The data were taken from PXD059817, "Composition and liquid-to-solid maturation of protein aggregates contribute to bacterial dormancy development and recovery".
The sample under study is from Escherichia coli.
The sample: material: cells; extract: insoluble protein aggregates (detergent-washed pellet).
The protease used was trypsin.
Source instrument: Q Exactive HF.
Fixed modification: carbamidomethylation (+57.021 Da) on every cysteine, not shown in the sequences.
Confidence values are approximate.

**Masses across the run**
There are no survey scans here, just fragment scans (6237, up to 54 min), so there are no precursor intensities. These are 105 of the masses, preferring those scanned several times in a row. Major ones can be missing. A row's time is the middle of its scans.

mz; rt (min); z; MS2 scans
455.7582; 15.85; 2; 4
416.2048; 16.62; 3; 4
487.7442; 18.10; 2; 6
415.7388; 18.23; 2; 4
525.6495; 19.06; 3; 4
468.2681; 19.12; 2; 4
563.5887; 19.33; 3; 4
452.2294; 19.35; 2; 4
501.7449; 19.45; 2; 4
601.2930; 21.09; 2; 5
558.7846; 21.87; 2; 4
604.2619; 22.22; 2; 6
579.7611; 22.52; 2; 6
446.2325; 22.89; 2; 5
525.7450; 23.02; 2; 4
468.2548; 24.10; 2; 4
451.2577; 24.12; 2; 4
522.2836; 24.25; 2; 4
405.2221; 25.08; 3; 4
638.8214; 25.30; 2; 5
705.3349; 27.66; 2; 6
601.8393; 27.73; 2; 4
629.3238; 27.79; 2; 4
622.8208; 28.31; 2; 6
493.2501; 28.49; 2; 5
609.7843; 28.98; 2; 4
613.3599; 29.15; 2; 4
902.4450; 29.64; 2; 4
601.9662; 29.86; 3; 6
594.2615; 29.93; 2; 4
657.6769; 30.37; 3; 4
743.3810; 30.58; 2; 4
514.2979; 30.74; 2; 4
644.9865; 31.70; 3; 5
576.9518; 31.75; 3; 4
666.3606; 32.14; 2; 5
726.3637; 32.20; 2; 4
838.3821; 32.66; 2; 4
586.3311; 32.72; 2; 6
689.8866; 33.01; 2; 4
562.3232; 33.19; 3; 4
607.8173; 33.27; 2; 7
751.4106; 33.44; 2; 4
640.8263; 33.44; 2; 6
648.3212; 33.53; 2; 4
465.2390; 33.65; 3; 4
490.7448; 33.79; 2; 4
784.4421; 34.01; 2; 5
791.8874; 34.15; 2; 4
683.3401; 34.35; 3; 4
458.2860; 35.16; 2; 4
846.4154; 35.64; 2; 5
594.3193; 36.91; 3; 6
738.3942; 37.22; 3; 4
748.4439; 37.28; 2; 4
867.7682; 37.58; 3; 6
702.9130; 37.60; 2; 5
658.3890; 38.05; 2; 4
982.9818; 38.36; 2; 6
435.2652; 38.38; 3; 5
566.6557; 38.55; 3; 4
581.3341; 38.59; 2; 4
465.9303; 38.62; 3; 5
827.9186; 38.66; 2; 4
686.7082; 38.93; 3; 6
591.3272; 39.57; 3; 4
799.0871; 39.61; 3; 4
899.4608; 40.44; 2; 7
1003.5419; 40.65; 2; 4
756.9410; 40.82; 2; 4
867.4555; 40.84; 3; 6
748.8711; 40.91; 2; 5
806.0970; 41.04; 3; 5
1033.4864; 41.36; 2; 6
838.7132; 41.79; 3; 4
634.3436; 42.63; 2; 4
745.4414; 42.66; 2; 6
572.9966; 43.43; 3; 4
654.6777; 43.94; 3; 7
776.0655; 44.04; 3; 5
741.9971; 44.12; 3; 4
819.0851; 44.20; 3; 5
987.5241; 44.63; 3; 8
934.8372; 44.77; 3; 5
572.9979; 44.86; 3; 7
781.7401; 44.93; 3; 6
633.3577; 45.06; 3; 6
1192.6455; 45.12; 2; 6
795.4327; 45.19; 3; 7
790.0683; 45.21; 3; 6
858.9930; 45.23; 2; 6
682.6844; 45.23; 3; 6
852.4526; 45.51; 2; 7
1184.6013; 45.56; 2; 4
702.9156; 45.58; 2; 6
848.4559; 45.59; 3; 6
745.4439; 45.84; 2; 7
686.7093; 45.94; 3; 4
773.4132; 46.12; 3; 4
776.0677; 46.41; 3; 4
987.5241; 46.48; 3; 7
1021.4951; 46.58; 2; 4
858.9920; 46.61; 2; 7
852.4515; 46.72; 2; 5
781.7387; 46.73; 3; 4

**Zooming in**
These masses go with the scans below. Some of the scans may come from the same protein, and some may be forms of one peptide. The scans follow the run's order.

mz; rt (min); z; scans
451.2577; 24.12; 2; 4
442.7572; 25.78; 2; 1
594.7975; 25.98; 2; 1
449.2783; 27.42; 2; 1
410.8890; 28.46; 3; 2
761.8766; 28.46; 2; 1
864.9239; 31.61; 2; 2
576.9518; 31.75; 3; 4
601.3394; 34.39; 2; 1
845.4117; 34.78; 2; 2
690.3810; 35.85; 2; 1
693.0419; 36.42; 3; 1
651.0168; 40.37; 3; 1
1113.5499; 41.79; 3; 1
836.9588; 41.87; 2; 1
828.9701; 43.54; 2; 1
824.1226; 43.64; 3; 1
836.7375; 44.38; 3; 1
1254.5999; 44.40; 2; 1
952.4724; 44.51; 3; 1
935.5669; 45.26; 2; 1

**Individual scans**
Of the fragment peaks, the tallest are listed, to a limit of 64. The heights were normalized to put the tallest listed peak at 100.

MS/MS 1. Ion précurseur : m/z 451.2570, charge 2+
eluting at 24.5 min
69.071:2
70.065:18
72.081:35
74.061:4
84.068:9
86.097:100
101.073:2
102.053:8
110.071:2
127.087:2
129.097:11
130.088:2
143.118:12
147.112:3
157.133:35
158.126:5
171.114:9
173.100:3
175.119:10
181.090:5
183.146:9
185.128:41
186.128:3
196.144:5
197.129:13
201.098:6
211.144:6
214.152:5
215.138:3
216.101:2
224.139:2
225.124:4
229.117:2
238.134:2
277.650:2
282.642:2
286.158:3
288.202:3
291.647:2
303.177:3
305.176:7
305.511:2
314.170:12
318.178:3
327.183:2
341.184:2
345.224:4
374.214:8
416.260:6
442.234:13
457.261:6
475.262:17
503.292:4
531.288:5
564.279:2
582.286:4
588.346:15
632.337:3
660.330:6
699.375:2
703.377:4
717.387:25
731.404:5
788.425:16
What each peak is:
mz,ion
175.12,y1
303.18,y2
374.21,y3
475.26,y4
238.13,y4^2
588.35,y5
717.39,y6
788.43,y7
185.13,b2
314.17,b3
699.38,y6-H2O
157.13,a2
197.13,internal LT-H2O
215.14,internal LT
74.06,immonium T
86.10,immonium L/I
Candidates, best first: {"IAELTAQR": "99%"}
Source protein: Peptidase T (pepT, P65804)
Looks chimeric with: AVVESIQR [z=2] - b2 171.11, y3 416.26, y4 503.29, y5 632.34, y6 731.40

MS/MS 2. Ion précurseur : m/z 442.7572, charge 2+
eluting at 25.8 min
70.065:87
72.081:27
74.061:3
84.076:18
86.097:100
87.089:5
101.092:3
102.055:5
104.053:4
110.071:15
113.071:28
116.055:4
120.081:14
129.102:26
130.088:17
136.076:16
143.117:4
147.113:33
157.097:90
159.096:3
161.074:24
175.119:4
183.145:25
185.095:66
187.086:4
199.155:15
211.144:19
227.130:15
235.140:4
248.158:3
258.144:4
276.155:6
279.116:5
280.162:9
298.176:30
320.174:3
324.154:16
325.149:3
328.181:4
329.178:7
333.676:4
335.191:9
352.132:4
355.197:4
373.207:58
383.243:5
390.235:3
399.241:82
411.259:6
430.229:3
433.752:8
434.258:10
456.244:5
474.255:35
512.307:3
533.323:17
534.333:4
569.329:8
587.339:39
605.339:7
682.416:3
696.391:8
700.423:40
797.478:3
What each peak is:
mz,ion
147.11,y1
276.16,y2
373.21,y3
474.26,y4
587.34,y5
700.42,y6
797.48,y7
399.24,y7^2
185.10,b2
298.18,b3
411.26,b4
512.31,b5
129.10,y1-H2O
130.09,y1-NH3
258.14,y2-H2O
355.20,y3-H2O
456.24,y4-H2O
569.33,y5-H2O
682.42,y6-H2O
390.24,y7-H2O^2
280.16,b3-H2O
157.10,a2
433.75,precursor-H2O^2
211.14,internal PL
70.07,immonium P
74.06,immonium T
86.10,immonium L/I
102.06,immonium E
Candidates, best first: {"SPLLTPEK": "99%"}
Source protein: Aconitate hydratase B (acnB, P36683)

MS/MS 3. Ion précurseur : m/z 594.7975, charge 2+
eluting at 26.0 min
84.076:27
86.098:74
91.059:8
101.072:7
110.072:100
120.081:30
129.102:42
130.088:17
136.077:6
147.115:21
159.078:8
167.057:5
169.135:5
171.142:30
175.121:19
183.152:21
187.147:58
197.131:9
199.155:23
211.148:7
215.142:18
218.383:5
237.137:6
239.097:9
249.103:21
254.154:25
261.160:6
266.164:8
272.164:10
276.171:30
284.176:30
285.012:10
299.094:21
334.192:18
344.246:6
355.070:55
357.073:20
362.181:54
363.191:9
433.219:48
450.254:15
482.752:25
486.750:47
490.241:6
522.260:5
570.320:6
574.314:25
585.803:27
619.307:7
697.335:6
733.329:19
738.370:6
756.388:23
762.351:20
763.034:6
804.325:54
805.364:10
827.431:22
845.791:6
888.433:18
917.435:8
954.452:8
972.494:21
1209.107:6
What each peak is:
mz,ion
147.12,y1
284.18,y2
756.39,y6
827.43,y7
482.75,y8^2
362.18,b3
433.22,b4
619.31,b5
129.10,y1-H2O
130.09,y1-NH3
266.16,y2-H2O
738.37,y6-H2O
197.13,a2
334.19,a3
585.80,precursor-H2O^2
86.10,immonium L/I
101.07,immonium Q
110.07,immonium H
Candidates, best first: {"(pyro)-QLHAWNATHK": "99%"}
Source protein: Methylglyoxal reductase DkgA (dkgA, Q8XBT6)

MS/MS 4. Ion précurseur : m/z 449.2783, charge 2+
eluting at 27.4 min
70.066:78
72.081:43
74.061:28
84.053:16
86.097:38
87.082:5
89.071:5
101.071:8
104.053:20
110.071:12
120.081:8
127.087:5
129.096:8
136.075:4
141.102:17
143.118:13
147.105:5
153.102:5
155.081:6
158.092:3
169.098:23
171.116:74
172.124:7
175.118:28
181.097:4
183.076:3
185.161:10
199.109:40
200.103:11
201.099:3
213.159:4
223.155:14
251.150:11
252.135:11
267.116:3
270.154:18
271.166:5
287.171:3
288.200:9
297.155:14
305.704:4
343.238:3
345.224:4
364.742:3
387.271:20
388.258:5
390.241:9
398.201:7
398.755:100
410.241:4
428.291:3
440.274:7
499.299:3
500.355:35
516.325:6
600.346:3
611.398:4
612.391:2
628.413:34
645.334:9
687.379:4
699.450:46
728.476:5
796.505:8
What each peak is:
mz,ion
175.12,y1
288.20,y2
387.27,y3
500.36,y4
628.41,y5
699.45,y6
796.51,y7
398.76,y7^2
199.11,b2
398.20,b4
158.09,y1-NH3
390.24,y7-NH3^2
181.10,b2-H2O
252.14,b3-H2O
74.06,a1
440.27,precursor-H2O^2
141.10,internal PA-CO
169.10,internal PA
200.10,internal AQ
213.16,internal IV
297.16,internal PAQ
410.24,internal PAQI
70.07,immonium P
72.08,immonium V
86.10,immonium L/I
101.07,immonium Q
Candidates, best first: {"TPAQIVIR": "99%"}
Source protein: Methylglyoxal reductase DkgA (dkgA, Q8XBT6)

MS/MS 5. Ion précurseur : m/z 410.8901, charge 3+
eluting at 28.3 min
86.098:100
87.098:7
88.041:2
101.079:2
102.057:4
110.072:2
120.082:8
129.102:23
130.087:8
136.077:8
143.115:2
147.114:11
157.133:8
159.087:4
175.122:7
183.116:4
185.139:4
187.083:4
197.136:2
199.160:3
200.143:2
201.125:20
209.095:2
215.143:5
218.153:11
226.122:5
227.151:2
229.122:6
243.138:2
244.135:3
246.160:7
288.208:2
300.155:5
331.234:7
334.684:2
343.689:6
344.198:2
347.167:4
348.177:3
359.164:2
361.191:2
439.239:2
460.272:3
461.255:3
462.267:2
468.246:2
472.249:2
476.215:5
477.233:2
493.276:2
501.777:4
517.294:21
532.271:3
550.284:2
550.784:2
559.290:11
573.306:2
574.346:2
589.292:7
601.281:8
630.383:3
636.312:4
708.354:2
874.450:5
What each peak is:
mz,ion
147.11,y1
218.15,y2
331.23,y3
460.27,y4
517.29,y5
630.38,y6
874.45,y8
501.78,y9^2
559.29,y10^2
229.12,b2
472.25,b4
601.28,b5
129.10,y1-H2O
130.09,y1-NH3
550.28,y10-H2O^2
550.78,y10-NH3^2
201.13,a2
300.16,internal ELG
86.10,immonium L/I
Candidates, best first: {"LDKDELGEIAK": "99%"}
Source protein: Methylglyoxal reductase DkgA (dkgA, Q8XBT6)

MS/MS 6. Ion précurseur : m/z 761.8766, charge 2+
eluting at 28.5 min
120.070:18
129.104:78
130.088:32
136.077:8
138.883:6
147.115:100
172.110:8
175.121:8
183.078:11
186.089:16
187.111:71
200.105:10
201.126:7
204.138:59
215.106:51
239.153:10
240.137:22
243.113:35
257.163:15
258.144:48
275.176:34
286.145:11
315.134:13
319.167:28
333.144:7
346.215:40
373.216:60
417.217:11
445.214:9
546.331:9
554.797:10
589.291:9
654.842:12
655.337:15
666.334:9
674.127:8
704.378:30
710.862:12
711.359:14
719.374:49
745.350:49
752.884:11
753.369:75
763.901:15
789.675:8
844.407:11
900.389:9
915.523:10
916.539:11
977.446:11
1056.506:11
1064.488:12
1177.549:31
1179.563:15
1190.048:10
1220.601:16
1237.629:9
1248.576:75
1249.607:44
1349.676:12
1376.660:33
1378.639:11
What each peak is:
mz,ion
147.12,y1
275.18,y2
346.22,y3
546.33,y5
554.80,y10^2
1237.63,y11
654.84,y12^2
704.38,y13^2
215.11,b2
286.15,b3
977.45,b9
1064.49,b10
1177.55,b11
589.29,b11^2
1376.66,b13
129.10,y1-H2O
130.09,y1-NH3
257.16,y2-H2O
1220.60,y11-NH3
187.11,a2
258.14,a3
752.88,precursor-H2O^2
753.37,precursor-NH3^2
172.11,internal AQ-CO
200.11,internal AQ
201.13,internal SL
Candidates, best first: {"DVAESDRGFSLAQK": "99%"}
Source protein: Aconitate hydratase B (acnB, P36683)

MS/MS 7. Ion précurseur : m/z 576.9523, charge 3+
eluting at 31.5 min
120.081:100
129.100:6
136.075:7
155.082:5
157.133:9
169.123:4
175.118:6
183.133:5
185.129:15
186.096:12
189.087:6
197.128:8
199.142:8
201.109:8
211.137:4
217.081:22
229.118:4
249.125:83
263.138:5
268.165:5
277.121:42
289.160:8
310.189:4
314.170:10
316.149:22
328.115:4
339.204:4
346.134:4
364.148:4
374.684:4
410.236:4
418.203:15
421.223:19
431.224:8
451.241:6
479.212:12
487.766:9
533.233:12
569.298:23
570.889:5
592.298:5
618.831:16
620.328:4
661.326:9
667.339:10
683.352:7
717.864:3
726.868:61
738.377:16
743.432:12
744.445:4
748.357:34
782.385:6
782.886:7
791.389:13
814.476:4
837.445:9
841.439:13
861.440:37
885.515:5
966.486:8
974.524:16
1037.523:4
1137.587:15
What each peak is:
mz,ion
175.12,y1
289.16,y3
418.20,y4
533.23,y5
661.33,y6
748.36,y7
374.68,y7^2
861.44,y8
431.22,y8^2
974.52,y9
487.77,y9^2
1137.59,y10
569.30,y10^2
618.83,y11^2
683.35,y12^2
726.87,y13^2
791.39,y14^2
364.15,b3
717.86,y13-H2O^2
782.39,y14-H2O^2
249.13,a2
189.09,internal ES-CO
217.08,internal ES
229.12,internal EV
263.14,internal VY
316.15,internal SEV
479.21,internal SEVY
120.08,immonium F
136.08,immonium Y
782.89,y14-H2O^2 13C
Candidates, best first: {"FESEVYILSKDEGGR": "99%"}
Source protein: Elongation factor Tu (tufA, P0A6N3)

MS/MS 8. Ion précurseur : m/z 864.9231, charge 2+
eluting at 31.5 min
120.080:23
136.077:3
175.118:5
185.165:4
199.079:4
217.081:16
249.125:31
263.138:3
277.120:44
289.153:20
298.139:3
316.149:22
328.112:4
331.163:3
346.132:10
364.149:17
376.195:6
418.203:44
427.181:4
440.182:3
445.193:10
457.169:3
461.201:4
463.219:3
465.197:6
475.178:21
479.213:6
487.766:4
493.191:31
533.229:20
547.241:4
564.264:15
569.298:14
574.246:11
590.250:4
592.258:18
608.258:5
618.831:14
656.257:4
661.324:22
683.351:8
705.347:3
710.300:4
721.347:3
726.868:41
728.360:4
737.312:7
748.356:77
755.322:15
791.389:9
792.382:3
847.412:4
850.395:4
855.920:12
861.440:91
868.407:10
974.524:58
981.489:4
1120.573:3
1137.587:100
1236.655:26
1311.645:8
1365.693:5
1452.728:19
Same neutral mass as scan 7, in a different charge state and at about the same time. Recurring here: scan 7's y9, y9^2, y10, y10^2, y11^2, y12^2, y13^2 and y14^2.
What each peak is:
mz,ion
175.12,y1
418.20,y4
533.23,y5
661.32,y6
748.36,y7
861.44,y8
974.52,y9
487.77,y9^2
1137.59,y10
569.30,y10^2
1236.66,y11
618.83,y11^2
1365.69,y12
683.35,y12^2
1452.73,y13
726.87,y13^2
791.39,y14^2
277.12,b2
364.15,b3
493.19,b4
592.26,b5
755.32,b6
868.41,b7
981.49,b8
1311.65,b11
475.18,b4-H2O
574.25,b5-H2O
737.31,b6-H2O
850.40,b7-H2O
249.13,a2
465.20,a4
564.26,a5
855.92,precursor-H2O^2
217.08,internal ES
263.14,internal VY
298.14,internal SEV-H2O
316.15,internal SEV
331.16,internal SKD
445.19,internal ESEV
479.21,internal SEVY
120.08,immonium F
136.08,immonium Y
Candidates, best first: {"FESEVYILSKDEGGR": "99%"}
Source protein: Elongation factor Tu (tufA, P0A6N3)

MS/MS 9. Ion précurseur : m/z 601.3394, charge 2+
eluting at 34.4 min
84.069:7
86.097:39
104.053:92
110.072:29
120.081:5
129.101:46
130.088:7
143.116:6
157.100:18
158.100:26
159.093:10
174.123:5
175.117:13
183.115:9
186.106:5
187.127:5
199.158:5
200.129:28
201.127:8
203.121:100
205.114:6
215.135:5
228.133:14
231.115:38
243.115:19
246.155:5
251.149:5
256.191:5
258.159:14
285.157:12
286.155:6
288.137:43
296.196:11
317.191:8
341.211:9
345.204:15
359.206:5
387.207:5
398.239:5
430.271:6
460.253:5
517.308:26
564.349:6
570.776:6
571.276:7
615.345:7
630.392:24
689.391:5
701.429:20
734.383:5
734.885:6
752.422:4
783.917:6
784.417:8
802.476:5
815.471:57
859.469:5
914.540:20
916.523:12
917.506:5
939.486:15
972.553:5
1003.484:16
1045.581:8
What each peak is:
mz,ion
175.12,y1
246.16,y2
317.19,y3
517.31,y5
630.39,y6
701.43,y7
815.47,y8
914.54,y9
1045.58,y10
288.14,b3
387.21,b4
939.49,b10-NH3
129.10,a2
203.12,internal VM-CO
231.12,internal VM
285.16,internal VNA
398.24,internal VNAL
86.10,immonium L/I
104.05,immonium M
Candidates, best first: {"GVMVNALSLAAR": "99%"}
Source protein: Peptidase T (pepT, P65804)

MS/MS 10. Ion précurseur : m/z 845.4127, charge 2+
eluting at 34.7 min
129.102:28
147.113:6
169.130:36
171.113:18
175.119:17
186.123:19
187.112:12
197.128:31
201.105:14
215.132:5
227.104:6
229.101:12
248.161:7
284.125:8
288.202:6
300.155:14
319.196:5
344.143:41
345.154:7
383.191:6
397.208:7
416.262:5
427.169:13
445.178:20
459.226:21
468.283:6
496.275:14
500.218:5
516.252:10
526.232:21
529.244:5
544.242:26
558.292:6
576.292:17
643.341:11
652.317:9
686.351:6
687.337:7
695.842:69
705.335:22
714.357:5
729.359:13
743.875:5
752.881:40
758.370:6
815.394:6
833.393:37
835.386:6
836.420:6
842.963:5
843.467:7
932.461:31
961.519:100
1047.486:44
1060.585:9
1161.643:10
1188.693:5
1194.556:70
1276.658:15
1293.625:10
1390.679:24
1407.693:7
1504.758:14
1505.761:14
What each peak is:
mz,ion
175.12,y1
288.20,y2
416.26,y3
576.29,y4
705.34,y5
833.39,y6
932.46,y7
1047.49,y8
1194.56,y9
1293.63,y10
1390.68,y11
695.84,y11^2
171.11,b2
300.16,b3
397.21,b4
496.28,b5
643.34,b6
758.37,b7
468.28,a5
197.13,internal PV
227.10,internal EP
284.13,internal GEP
383.19,internal GEPV
459.23,internal PVFD
558.29,internal PVFDV
686.35,internal PVFDVQ
Candidates, best first: {"LGEPVFDVQECQIR": "99%"}
Source protein: DNA-directed RNA polymerase subunit beta (rpoB, P0A8V4)

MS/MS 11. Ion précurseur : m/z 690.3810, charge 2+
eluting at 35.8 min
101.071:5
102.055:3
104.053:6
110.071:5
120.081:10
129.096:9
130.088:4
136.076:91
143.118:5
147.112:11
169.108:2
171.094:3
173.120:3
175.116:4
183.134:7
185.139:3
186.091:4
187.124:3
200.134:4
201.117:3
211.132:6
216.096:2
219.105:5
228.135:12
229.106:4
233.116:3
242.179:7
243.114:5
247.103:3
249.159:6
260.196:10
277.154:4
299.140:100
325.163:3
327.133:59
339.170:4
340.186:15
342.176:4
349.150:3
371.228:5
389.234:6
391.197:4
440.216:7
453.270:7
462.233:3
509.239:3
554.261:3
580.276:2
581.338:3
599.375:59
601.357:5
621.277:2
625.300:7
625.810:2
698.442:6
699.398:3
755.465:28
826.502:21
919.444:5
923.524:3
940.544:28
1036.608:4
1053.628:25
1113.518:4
What each peak is:
mz,ion
147.11,y1
260.20,y2
599.38,y5
698.44,y6
755.47,y7
826.50,y8
940.54,y9
1053.63,y10
327.13,b2
440.22,b3
554.26,b4
625.30,b5
130.09,y1-NH3
371.23,y3-H2O
923.52,y9-NH3
1036.61,y10-NH3
299.14,a2
228.14,internal LN
249.16,internal YL-CO
277.15,internal YL
340.19,internal PIE
342.18,internal NAGV
391.20,internal YLN
453.27,internal PIEI
462.23,internal YLNA
102.06,immonium E
136.08,immonium Y
Candidates, best first: {"YYLNAGVPIEIK": "99%"}
Source protein: Universal stress protein E (uspE, P0AAC2)

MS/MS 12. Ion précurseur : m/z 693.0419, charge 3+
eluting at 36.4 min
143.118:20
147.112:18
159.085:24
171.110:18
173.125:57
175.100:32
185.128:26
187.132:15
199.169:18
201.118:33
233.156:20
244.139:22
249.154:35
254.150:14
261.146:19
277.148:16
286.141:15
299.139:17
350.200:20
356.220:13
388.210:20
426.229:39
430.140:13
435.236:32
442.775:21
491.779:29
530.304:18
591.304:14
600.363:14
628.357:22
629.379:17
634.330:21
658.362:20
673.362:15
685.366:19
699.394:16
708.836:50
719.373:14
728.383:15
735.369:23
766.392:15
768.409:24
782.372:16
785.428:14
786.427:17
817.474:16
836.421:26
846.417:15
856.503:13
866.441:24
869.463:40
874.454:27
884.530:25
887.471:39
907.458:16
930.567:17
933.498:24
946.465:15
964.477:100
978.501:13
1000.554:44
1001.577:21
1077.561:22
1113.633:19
What each peak is:
mz,ion
147.11,y1
634.33,y5
735.37,y6
836.42,y7
907.46,y8
964.48,y9
1077.56,y10
628.36,b5
699.39,b6
350.20,b6^2
786.43,b7
887.47,b8
1000.55,b9
1113.63,b10
946.47,y9-H2O
768.41,b7-H2O
869.46,b8-H2O
435.24,b8-H2O^2
491.78,b9-H2O^2
600.36,a5
Candidates, best first: {"RQPFVASTLLGATTMDQLK": "99%"}
Source protein: Protein tas (tas, P0A9T4)

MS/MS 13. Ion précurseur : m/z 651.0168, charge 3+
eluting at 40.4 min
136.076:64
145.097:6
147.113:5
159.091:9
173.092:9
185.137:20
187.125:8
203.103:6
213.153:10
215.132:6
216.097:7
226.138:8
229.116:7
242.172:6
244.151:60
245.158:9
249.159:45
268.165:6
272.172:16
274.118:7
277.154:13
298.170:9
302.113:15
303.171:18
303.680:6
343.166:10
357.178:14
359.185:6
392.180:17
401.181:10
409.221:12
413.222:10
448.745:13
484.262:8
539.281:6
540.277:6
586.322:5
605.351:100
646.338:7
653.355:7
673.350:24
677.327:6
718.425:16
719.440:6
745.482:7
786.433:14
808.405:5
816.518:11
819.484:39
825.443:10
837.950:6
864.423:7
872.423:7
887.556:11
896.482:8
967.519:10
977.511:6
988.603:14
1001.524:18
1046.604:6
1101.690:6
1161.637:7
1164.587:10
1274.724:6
What each peak is:
mz,ion
272.17,y2
605.35,y5
718.43,y6
819.48,y7
1046.60,y9
1161.64,y10
1274.72,y11
837.95,y14^2
277.15,b2
392.18,b3
677.33,b5
249.16,a2
229.12,internal LD
274.12,internal DW-CO
302.11,internal DW
401.18,internal DWV
136.08,immonium Y
159.09,immonium W
Candidates, best first: {"LYDWVLDNITIPVHPR": "99%"}
Source protein: Glutamine--tRNA ligase (glnS, Q8X9H8)

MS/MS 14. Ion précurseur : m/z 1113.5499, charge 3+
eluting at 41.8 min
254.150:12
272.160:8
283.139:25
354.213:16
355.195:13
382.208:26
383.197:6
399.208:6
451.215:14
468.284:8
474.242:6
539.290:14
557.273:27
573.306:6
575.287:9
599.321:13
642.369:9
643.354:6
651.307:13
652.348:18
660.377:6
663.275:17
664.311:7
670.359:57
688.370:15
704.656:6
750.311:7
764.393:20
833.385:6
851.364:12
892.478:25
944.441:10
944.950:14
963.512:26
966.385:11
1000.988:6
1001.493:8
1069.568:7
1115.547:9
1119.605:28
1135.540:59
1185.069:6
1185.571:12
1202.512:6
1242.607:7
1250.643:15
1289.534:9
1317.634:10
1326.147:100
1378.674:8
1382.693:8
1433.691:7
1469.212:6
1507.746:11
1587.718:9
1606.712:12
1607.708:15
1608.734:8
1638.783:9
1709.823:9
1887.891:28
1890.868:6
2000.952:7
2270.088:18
What each peak is:
mz,ion
663.28,y6
750.31,y7
851.36,y8
966.39,y9
1202.51,y11
1289.53,y12
1606.71,y15
1887.89,y18
944.44,y18^2
2000.95,y19
1000.99,y19^2
2270.09,y22
1135.54,y22^2
1185.07,y23^2
1326.15,y26^2
1382.69,y27^2
272.16,b3
474.24,b5
575.29,b6
688.37,b7
1069.57,b11
1317.63,y26-NH3^2
254.15,b3-H2O
557.27,b6-H2O
670.36,b7-H2O
660.38,a7
283.14,internal PAN
382.21,internal PANV
944.95,y18^2 13C
1001.49,y19^2 13C
1185.57,y23^2 13C
1607.71,y15 13C
Candidates, best first: {"GTLMATLPANVPGDIPAIGFISHVDTSPDCSGK": "90%"}
Source protein: Peptidase T (pepT, P65804)

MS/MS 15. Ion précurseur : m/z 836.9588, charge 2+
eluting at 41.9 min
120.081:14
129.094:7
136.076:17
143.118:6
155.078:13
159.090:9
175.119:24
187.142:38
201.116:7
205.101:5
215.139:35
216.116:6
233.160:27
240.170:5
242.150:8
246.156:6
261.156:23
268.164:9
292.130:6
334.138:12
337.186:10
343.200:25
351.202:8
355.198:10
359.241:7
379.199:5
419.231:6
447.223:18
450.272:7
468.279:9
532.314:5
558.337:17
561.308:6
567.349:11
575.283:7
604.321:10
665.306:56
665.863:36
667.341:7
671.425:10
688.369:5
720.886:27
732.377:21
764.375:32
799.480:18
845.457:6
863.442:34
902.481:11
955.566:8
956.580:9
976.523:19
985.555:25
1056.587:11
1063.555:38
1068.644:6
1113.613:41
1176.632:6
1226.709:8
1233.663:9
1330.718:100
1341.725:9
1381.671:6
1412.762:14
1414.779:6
What each peak is:
mz,ion
175.12,y1
246.16,y2
359.24,y3
558.34,y5
671.43,y6
799.48,y7
985.56,y8
1056.59,y9
1113.61,y10
1226.71,y11
1341.73,y12
1412.76,y13
261.16,b2
447.22,b4
688.37,b7
419.23,a4
242.15,internal LGA
334.14,internal FAD
120.08,immonium F
159.09,immonium W
Candidates, best first: {"IFADLGAWQIAQLAR": "99%"}
Source protein: Acetyl-coenzyme A carboxylase carboxyl transferase subunit alpha (accA, P0ABD6)

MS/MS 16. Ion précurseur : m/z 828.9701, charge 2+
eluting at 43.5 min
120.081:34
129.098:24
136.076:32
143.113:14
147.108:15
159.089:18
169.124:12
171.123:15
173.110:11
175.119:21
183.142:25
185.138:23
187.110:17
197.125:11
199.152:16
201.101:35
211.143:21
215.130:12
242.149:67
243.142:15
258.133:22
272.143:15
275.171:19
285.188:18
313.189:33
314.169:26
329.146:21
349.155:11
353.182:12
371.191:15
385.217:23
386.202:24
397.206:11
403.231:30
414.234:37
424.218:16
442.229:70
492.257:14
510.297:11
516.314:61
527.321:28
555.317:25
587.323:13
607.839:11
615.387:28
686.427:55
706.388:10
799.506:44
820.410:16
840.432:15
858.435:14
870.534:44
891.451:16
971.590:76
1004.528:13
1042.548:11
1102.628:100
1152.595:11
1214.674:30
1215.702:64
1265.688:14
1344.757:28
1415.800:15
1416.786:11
What each peak is:
mz,ion
275.17,y2
403.23,y3
516.31,y4
615.39,y5
686.43,y6
799.51,y7
870.53,y8
971.59,y9
1102.63,y10
1215.70,y11
1344.76,y12
1415.80,y13
242.15,b3
313.19,b4
442.23,b5
555.32,b6
858.44,b9
1042.55,b11
385.22,y3-H2O
386.20,y3-NH3
424.22,b5-H2O
840.43,b9-H2O
414.23,a5
527.32,a6
314.17,internal IAE
371.19,internal GIAE
Candidates, best first: {"AGIAEIMTALAVLQQK": "99%"}
Source protein: Peptidase T (pepT, P65804)

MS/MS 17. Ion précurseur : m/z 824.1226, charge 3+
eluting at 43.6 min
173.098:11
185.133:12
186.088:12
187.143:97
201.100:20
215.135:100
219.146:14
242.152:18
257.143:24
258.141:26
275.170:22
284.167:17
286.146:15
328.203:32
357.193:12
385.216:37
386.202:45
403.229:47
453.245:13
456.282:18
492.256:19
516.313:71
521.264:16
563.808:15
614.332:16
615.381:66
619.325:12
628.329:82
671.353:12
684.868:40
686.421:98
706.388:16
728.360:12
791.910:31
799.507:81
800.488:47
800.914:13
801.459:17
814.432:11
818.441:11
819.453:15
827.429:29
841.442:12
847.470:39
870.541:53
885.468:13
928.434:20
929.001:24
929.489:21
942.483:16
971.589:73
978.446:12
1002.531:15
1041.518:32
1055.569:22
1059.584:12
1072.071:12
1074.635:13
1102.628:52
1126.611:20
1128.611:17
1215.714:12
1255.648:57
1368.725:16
Compared with scan 16, this peptide measures about 813.42 Da heavier. Shared peaks include that scan's y4, y5, y6, y7, y8, y9, y10 and y11. Moved by the same mass: that scan's b3 to 1055.57 (b11 here), b4 to 1126.61 (b12 here), b5 to 1255.65 (b13 here), b6 to 1368.73 (b14 here).
What each peak is:
mz,ion
275.17,y2
403.23,y3
516.31,y4
615.38,y5
686.42,y6
799.51,y7
870.54,y8
971.59,y9
1102.63,y10
1215.71,y11
1072.07,y21^2
1128.61,y22^2
456.28,b5
814.43,b8
885.47,b9
942.48,b10
1055.57,b11
1126.61,b12
563.81,b12^2
1255.65,b13
628.33,b13^2
1368.73,b14
684.87,b14^2
800.91,b16^2
258.14,y2-NH3
385.22,y3-H2O
386.20,y3-NH3
619.33,b13-H2O^2
791.91,b16-H2O^2
827.43,b17-H2O^2
187.14,a2
818.44,precursor-NH3^3
242.15,internal LQ
Candidates, best first: {"TLLGADDKAGIAEIMTALAVLQQK": "99%"}
Source protein: Peptidase T (pepT, P65804)

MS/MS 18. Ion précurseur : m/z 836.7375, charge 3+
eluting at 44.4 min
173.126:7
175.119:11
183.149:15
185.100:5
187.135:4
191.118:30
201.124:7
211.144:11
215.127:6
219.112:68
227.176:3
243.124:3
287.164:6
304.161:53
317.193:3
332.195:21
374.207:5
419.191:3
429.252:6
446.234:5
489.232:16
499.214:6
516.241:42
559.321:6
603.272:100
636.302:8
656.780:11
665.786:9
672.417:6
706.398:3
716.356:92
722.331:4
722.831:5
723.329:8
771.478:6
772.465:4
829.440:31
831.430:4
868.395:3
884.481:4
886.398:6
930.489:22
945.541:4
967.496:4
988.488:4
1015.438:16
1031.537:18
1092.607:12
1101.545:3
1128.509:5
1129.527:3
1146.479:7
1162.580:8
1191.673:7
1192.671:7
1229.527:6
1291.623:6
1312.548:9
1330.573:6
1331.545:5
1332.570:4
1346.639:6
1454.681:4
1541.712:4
What each peak is:
mz,ion
175.12,y1
304.16,y2
419.19,y3
516.24,y4
603.27,y5
716.36,y6
829.44,y7
930.49,y8
1031.54,y9
1162.58,y10
1291.62,y11
1454.68,y12
1541.71,y13
219.11,b2
332.20,b3
429.25,b4
967.50,b8
1346.64,b11
499.21,y4-NH3
191.12,a2
173.13,internal LS-CO
183.15,internal LP-CO
201.12,internal LS
211.14,internal LP
227.18,internal LL
374.21,internal PIY
489.23,internal PIYD
636.30,internal PIYDF
723.33,internal PIYDFS
Candidates, best first: {"AFLPIYDFSYEMTTLLSPDER": "99%"}
Source protein: Universal stress protein E (uspE, P0AAC2)

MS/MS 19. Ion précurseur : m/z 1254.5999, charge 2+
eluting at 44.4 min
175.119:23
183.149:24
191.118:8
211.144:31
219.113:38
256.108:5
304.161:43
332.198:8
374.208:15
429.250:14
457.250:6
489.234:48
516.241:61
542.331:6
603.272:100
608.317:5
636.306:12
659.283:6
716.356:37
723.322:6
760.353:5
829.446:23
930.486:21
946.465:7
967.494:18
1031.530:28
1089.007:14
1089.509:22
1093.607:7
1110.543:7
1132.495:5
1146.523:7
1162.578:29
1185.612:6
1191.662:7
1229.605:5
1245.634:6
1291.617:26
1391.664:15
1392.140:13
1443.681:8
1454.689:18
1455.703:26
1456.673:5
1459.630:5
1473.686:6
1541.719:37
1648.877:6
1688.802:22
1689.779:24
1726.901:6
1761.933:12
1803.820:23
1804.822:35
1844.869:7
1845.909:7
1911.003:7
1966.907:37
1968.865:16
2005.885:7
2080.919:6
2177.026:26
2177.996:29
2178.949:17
The same neutral mass as scan 18, in a different charge state and at about the same time. Recurring here: that scan's y6, y7, y8, y9, y10, y11, y12 and y13.
What each peak is:
mz,ion
175.12,y1
304.16,y2
516.24,y4
603.27,y5
716.36,y6
829.45,y7
930.49,y8
1031.53,y9
1162.58,y10
1291.62,y11
1454.69,y12
1541.72,y13
1688.80,y14
1803.82,y15
2177.03,y18
1089.01,y18^2
219.11,b2
332.20,b3
429.25,b4
542.33,b5
967.49,b8
191.12,a2
183.15,internal LP-CO
211.14,internal LP
374.21,internal PIY
489.23,internal PIYD
636.31,internal PIYDF
1089.51,y18^2 13C
1455.70,y12 13C
1804.82,y15 13C
Candidates, best first: {"AFLPIYDFSYEMTTLLSPDER": "99%"}
Source protein: Universal stress protein E (uspE, P0AAC2)

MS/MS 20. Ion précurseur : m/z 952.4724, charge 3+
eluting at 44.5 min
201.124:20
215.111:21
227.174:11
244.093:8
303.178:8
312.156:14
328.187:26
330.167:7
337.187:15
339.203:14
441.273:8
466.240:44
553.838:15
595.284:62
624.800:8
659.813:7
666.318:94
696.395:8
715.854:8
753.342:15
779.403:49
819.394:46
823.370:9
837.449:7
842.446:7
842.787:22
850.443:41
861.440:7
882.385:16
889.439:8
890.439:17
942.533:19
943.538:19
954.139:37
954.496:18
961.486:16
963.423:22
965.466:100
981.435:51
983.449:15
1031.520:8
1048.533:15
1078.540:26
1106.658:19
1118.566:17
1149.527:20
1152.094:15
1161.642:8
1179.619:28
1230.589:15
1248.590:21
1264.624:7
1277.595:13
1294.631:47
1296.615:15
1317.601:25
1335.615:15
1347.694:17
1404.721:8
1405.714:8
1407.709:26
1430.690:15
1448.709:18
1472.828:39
What each peak is:
mz,ion
303.18,y2
466.24,y3
595.28,y4
666.32,y5
779.40,y6
850.44,y7
965.47,y8
1078.54,y9
1179.62,y10
1294.63,y11
1407.71,y12
823.37,b7
981.44,b9
1149.53,b11
1248.59,b12
1335.62,b13
1448.71,b14
1277.60,y11-NH3
963.42,b9-H2O
1230.59,b12-H2O
1317.60,b13-H2O
1430.69,b14-H2O
201.12,internal SL
227.17,internal LL
312.16,internal LDT-H2O
330.17,internal LDT
339.20,internal APAV
Candidates, best first: {"LGYSWTDSAPAVSLLDTLDALAEYQR": "99%"}
Source protein: Protein tas (tas, P0A9T4)

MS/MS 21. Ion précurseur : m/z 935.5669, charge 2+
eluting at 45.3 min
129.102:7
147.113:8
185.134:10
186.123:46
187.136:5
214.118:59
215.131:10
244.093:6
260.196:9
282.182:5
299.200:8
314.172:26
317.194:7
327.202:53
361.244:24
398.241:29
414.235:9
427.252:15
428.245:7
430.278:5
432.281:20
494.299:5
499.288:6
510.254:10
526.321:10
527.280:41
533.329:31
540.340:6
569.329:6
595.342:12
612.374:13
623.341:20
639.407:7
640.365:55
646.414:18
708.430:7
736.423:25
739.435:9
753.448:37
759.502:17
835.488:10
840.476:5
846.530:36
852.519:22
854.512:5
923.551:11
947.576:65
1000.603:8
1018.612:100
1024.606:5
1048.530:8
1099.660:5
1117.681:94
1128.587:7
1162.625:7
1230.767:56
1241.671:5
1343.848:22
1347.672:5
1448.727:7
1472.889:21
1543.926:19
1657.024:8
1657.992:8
What each peak is:
mz,ion
147.11,y1
260.20,y2
361.24,y3
432.28,y4
533.33,y5
646.41,y6
759.50,y7
846.53,y8
947.58,y9
1018.61,y10
1117.68,y11
1230.77,y12
1343.85,y13
1472.89,y14
1543.93,y15
1657.02,y16
214.12,b2
327.20,b3
398.24,b4
527.28,b5
640.37,b6
753.45,b7
852.52,b8
923.55,b9
1024.61,b10
129.10,y1-H2O
1000.60,y10-H2O
1099.66,y11-H2O
510.25,b5-NH3
623.34,b6-NH3
736.42,b7-NH3
835.49,b8-NH3
186.12,a2
499.29,a5
612.37,a6
314.17,internal LAE
427.25,internal LAEL
Candidates, best first: {"NVLAELLVATSLLTATLK": "99%"}
Source protein: 33 kDa chaperonin (hslO, P0A6Y7)
Looks chimeric with: LKDMALEDVLIITGELDENLFLAAR [z=3] - y3 317.19, y4 430.28, b11 1241.67, y13 1448.73

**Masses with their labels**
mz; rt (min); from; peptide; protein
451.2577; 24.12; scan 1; IAELTAQR; pepT
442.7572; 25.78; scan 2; SPLLTPEK; acnB
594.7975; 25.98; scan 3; (pyro)-QLHAWNATHK; dkgA
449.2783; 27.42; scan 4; TPAQIVIR; dkgA
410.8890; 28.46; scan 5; LDKDELGEIAK; dkgA
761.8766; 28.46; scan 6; DVAESDRGFSLAQK; acnB
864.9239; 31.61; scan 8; FESEVYILSKDEGGR; tufA
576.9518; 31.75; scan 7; FESEVYILSKDEGGR; tufA
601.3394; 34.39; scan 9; GVMVNALSLAAR; pepT
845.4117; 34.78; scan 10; LGEPVFDVQECQIR; rpoB
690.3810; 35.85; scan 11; YYLNAGVPIEIK; uspE
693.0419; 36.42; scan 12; RQPFVASTLLGATTMDQLK; tas
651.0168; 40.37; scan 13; LYDWVLDNITIPVHPR; glnS
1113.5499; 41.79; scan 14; GTLMATLPANVPGDIPAIGFISHVDTSPDCSGK; pepT
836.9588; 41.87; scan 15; IFADLGAWQIAQLAR; accA
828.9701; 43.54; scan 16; AGIAEIMTALAVLQQK; pepT
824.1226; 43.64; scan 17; TLLGADDKAGIAEIMTALAVLQQK; pepT
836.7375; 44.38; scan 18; AFLPIYDFSYEMTTLLSPDER; uspE
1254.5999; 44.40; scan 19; AFLPIYDFSYEMTTLLSPDER; uspE
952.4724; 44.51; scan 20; LGYSWTDSAPAVSLLDTLDALAEYQR; tas
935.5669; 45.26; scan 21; NVLAELLVATSLLTATLK; hslO

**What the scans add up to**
- Scans 1, 9, 14, 16 and 17: 5 peptides of Peptidase T (pepT, P65804). These scans cover residues 56-88, 135-158, 229-240 and 400-407 of its 408 residues.
- Scans 2 and 6: 2 peptides of Aconitate hydratase B (acnB, P36683). These scans cover residues 78-85 and 374-387 of its 865 residues.
- Scans 3, 4 and 5: 3 peptides of Methylglyoxal reductase DkgA (dkgA, Q8XBT6). These scans cover residues 171-180, 212-219 and 249-259 of its 275 residues.
- Scans 11, 18 and 19: 2 peptides of Universal stress protein E (uspE, P0AAC2). These scans cover residues 37-57 and 78-89 of its 316 residues.
- Scans 12 and 20: 2 peptides of Protein tas (tas, P0A9T4). These scans cover residues 144-169 and 298-316 of its 346 residues.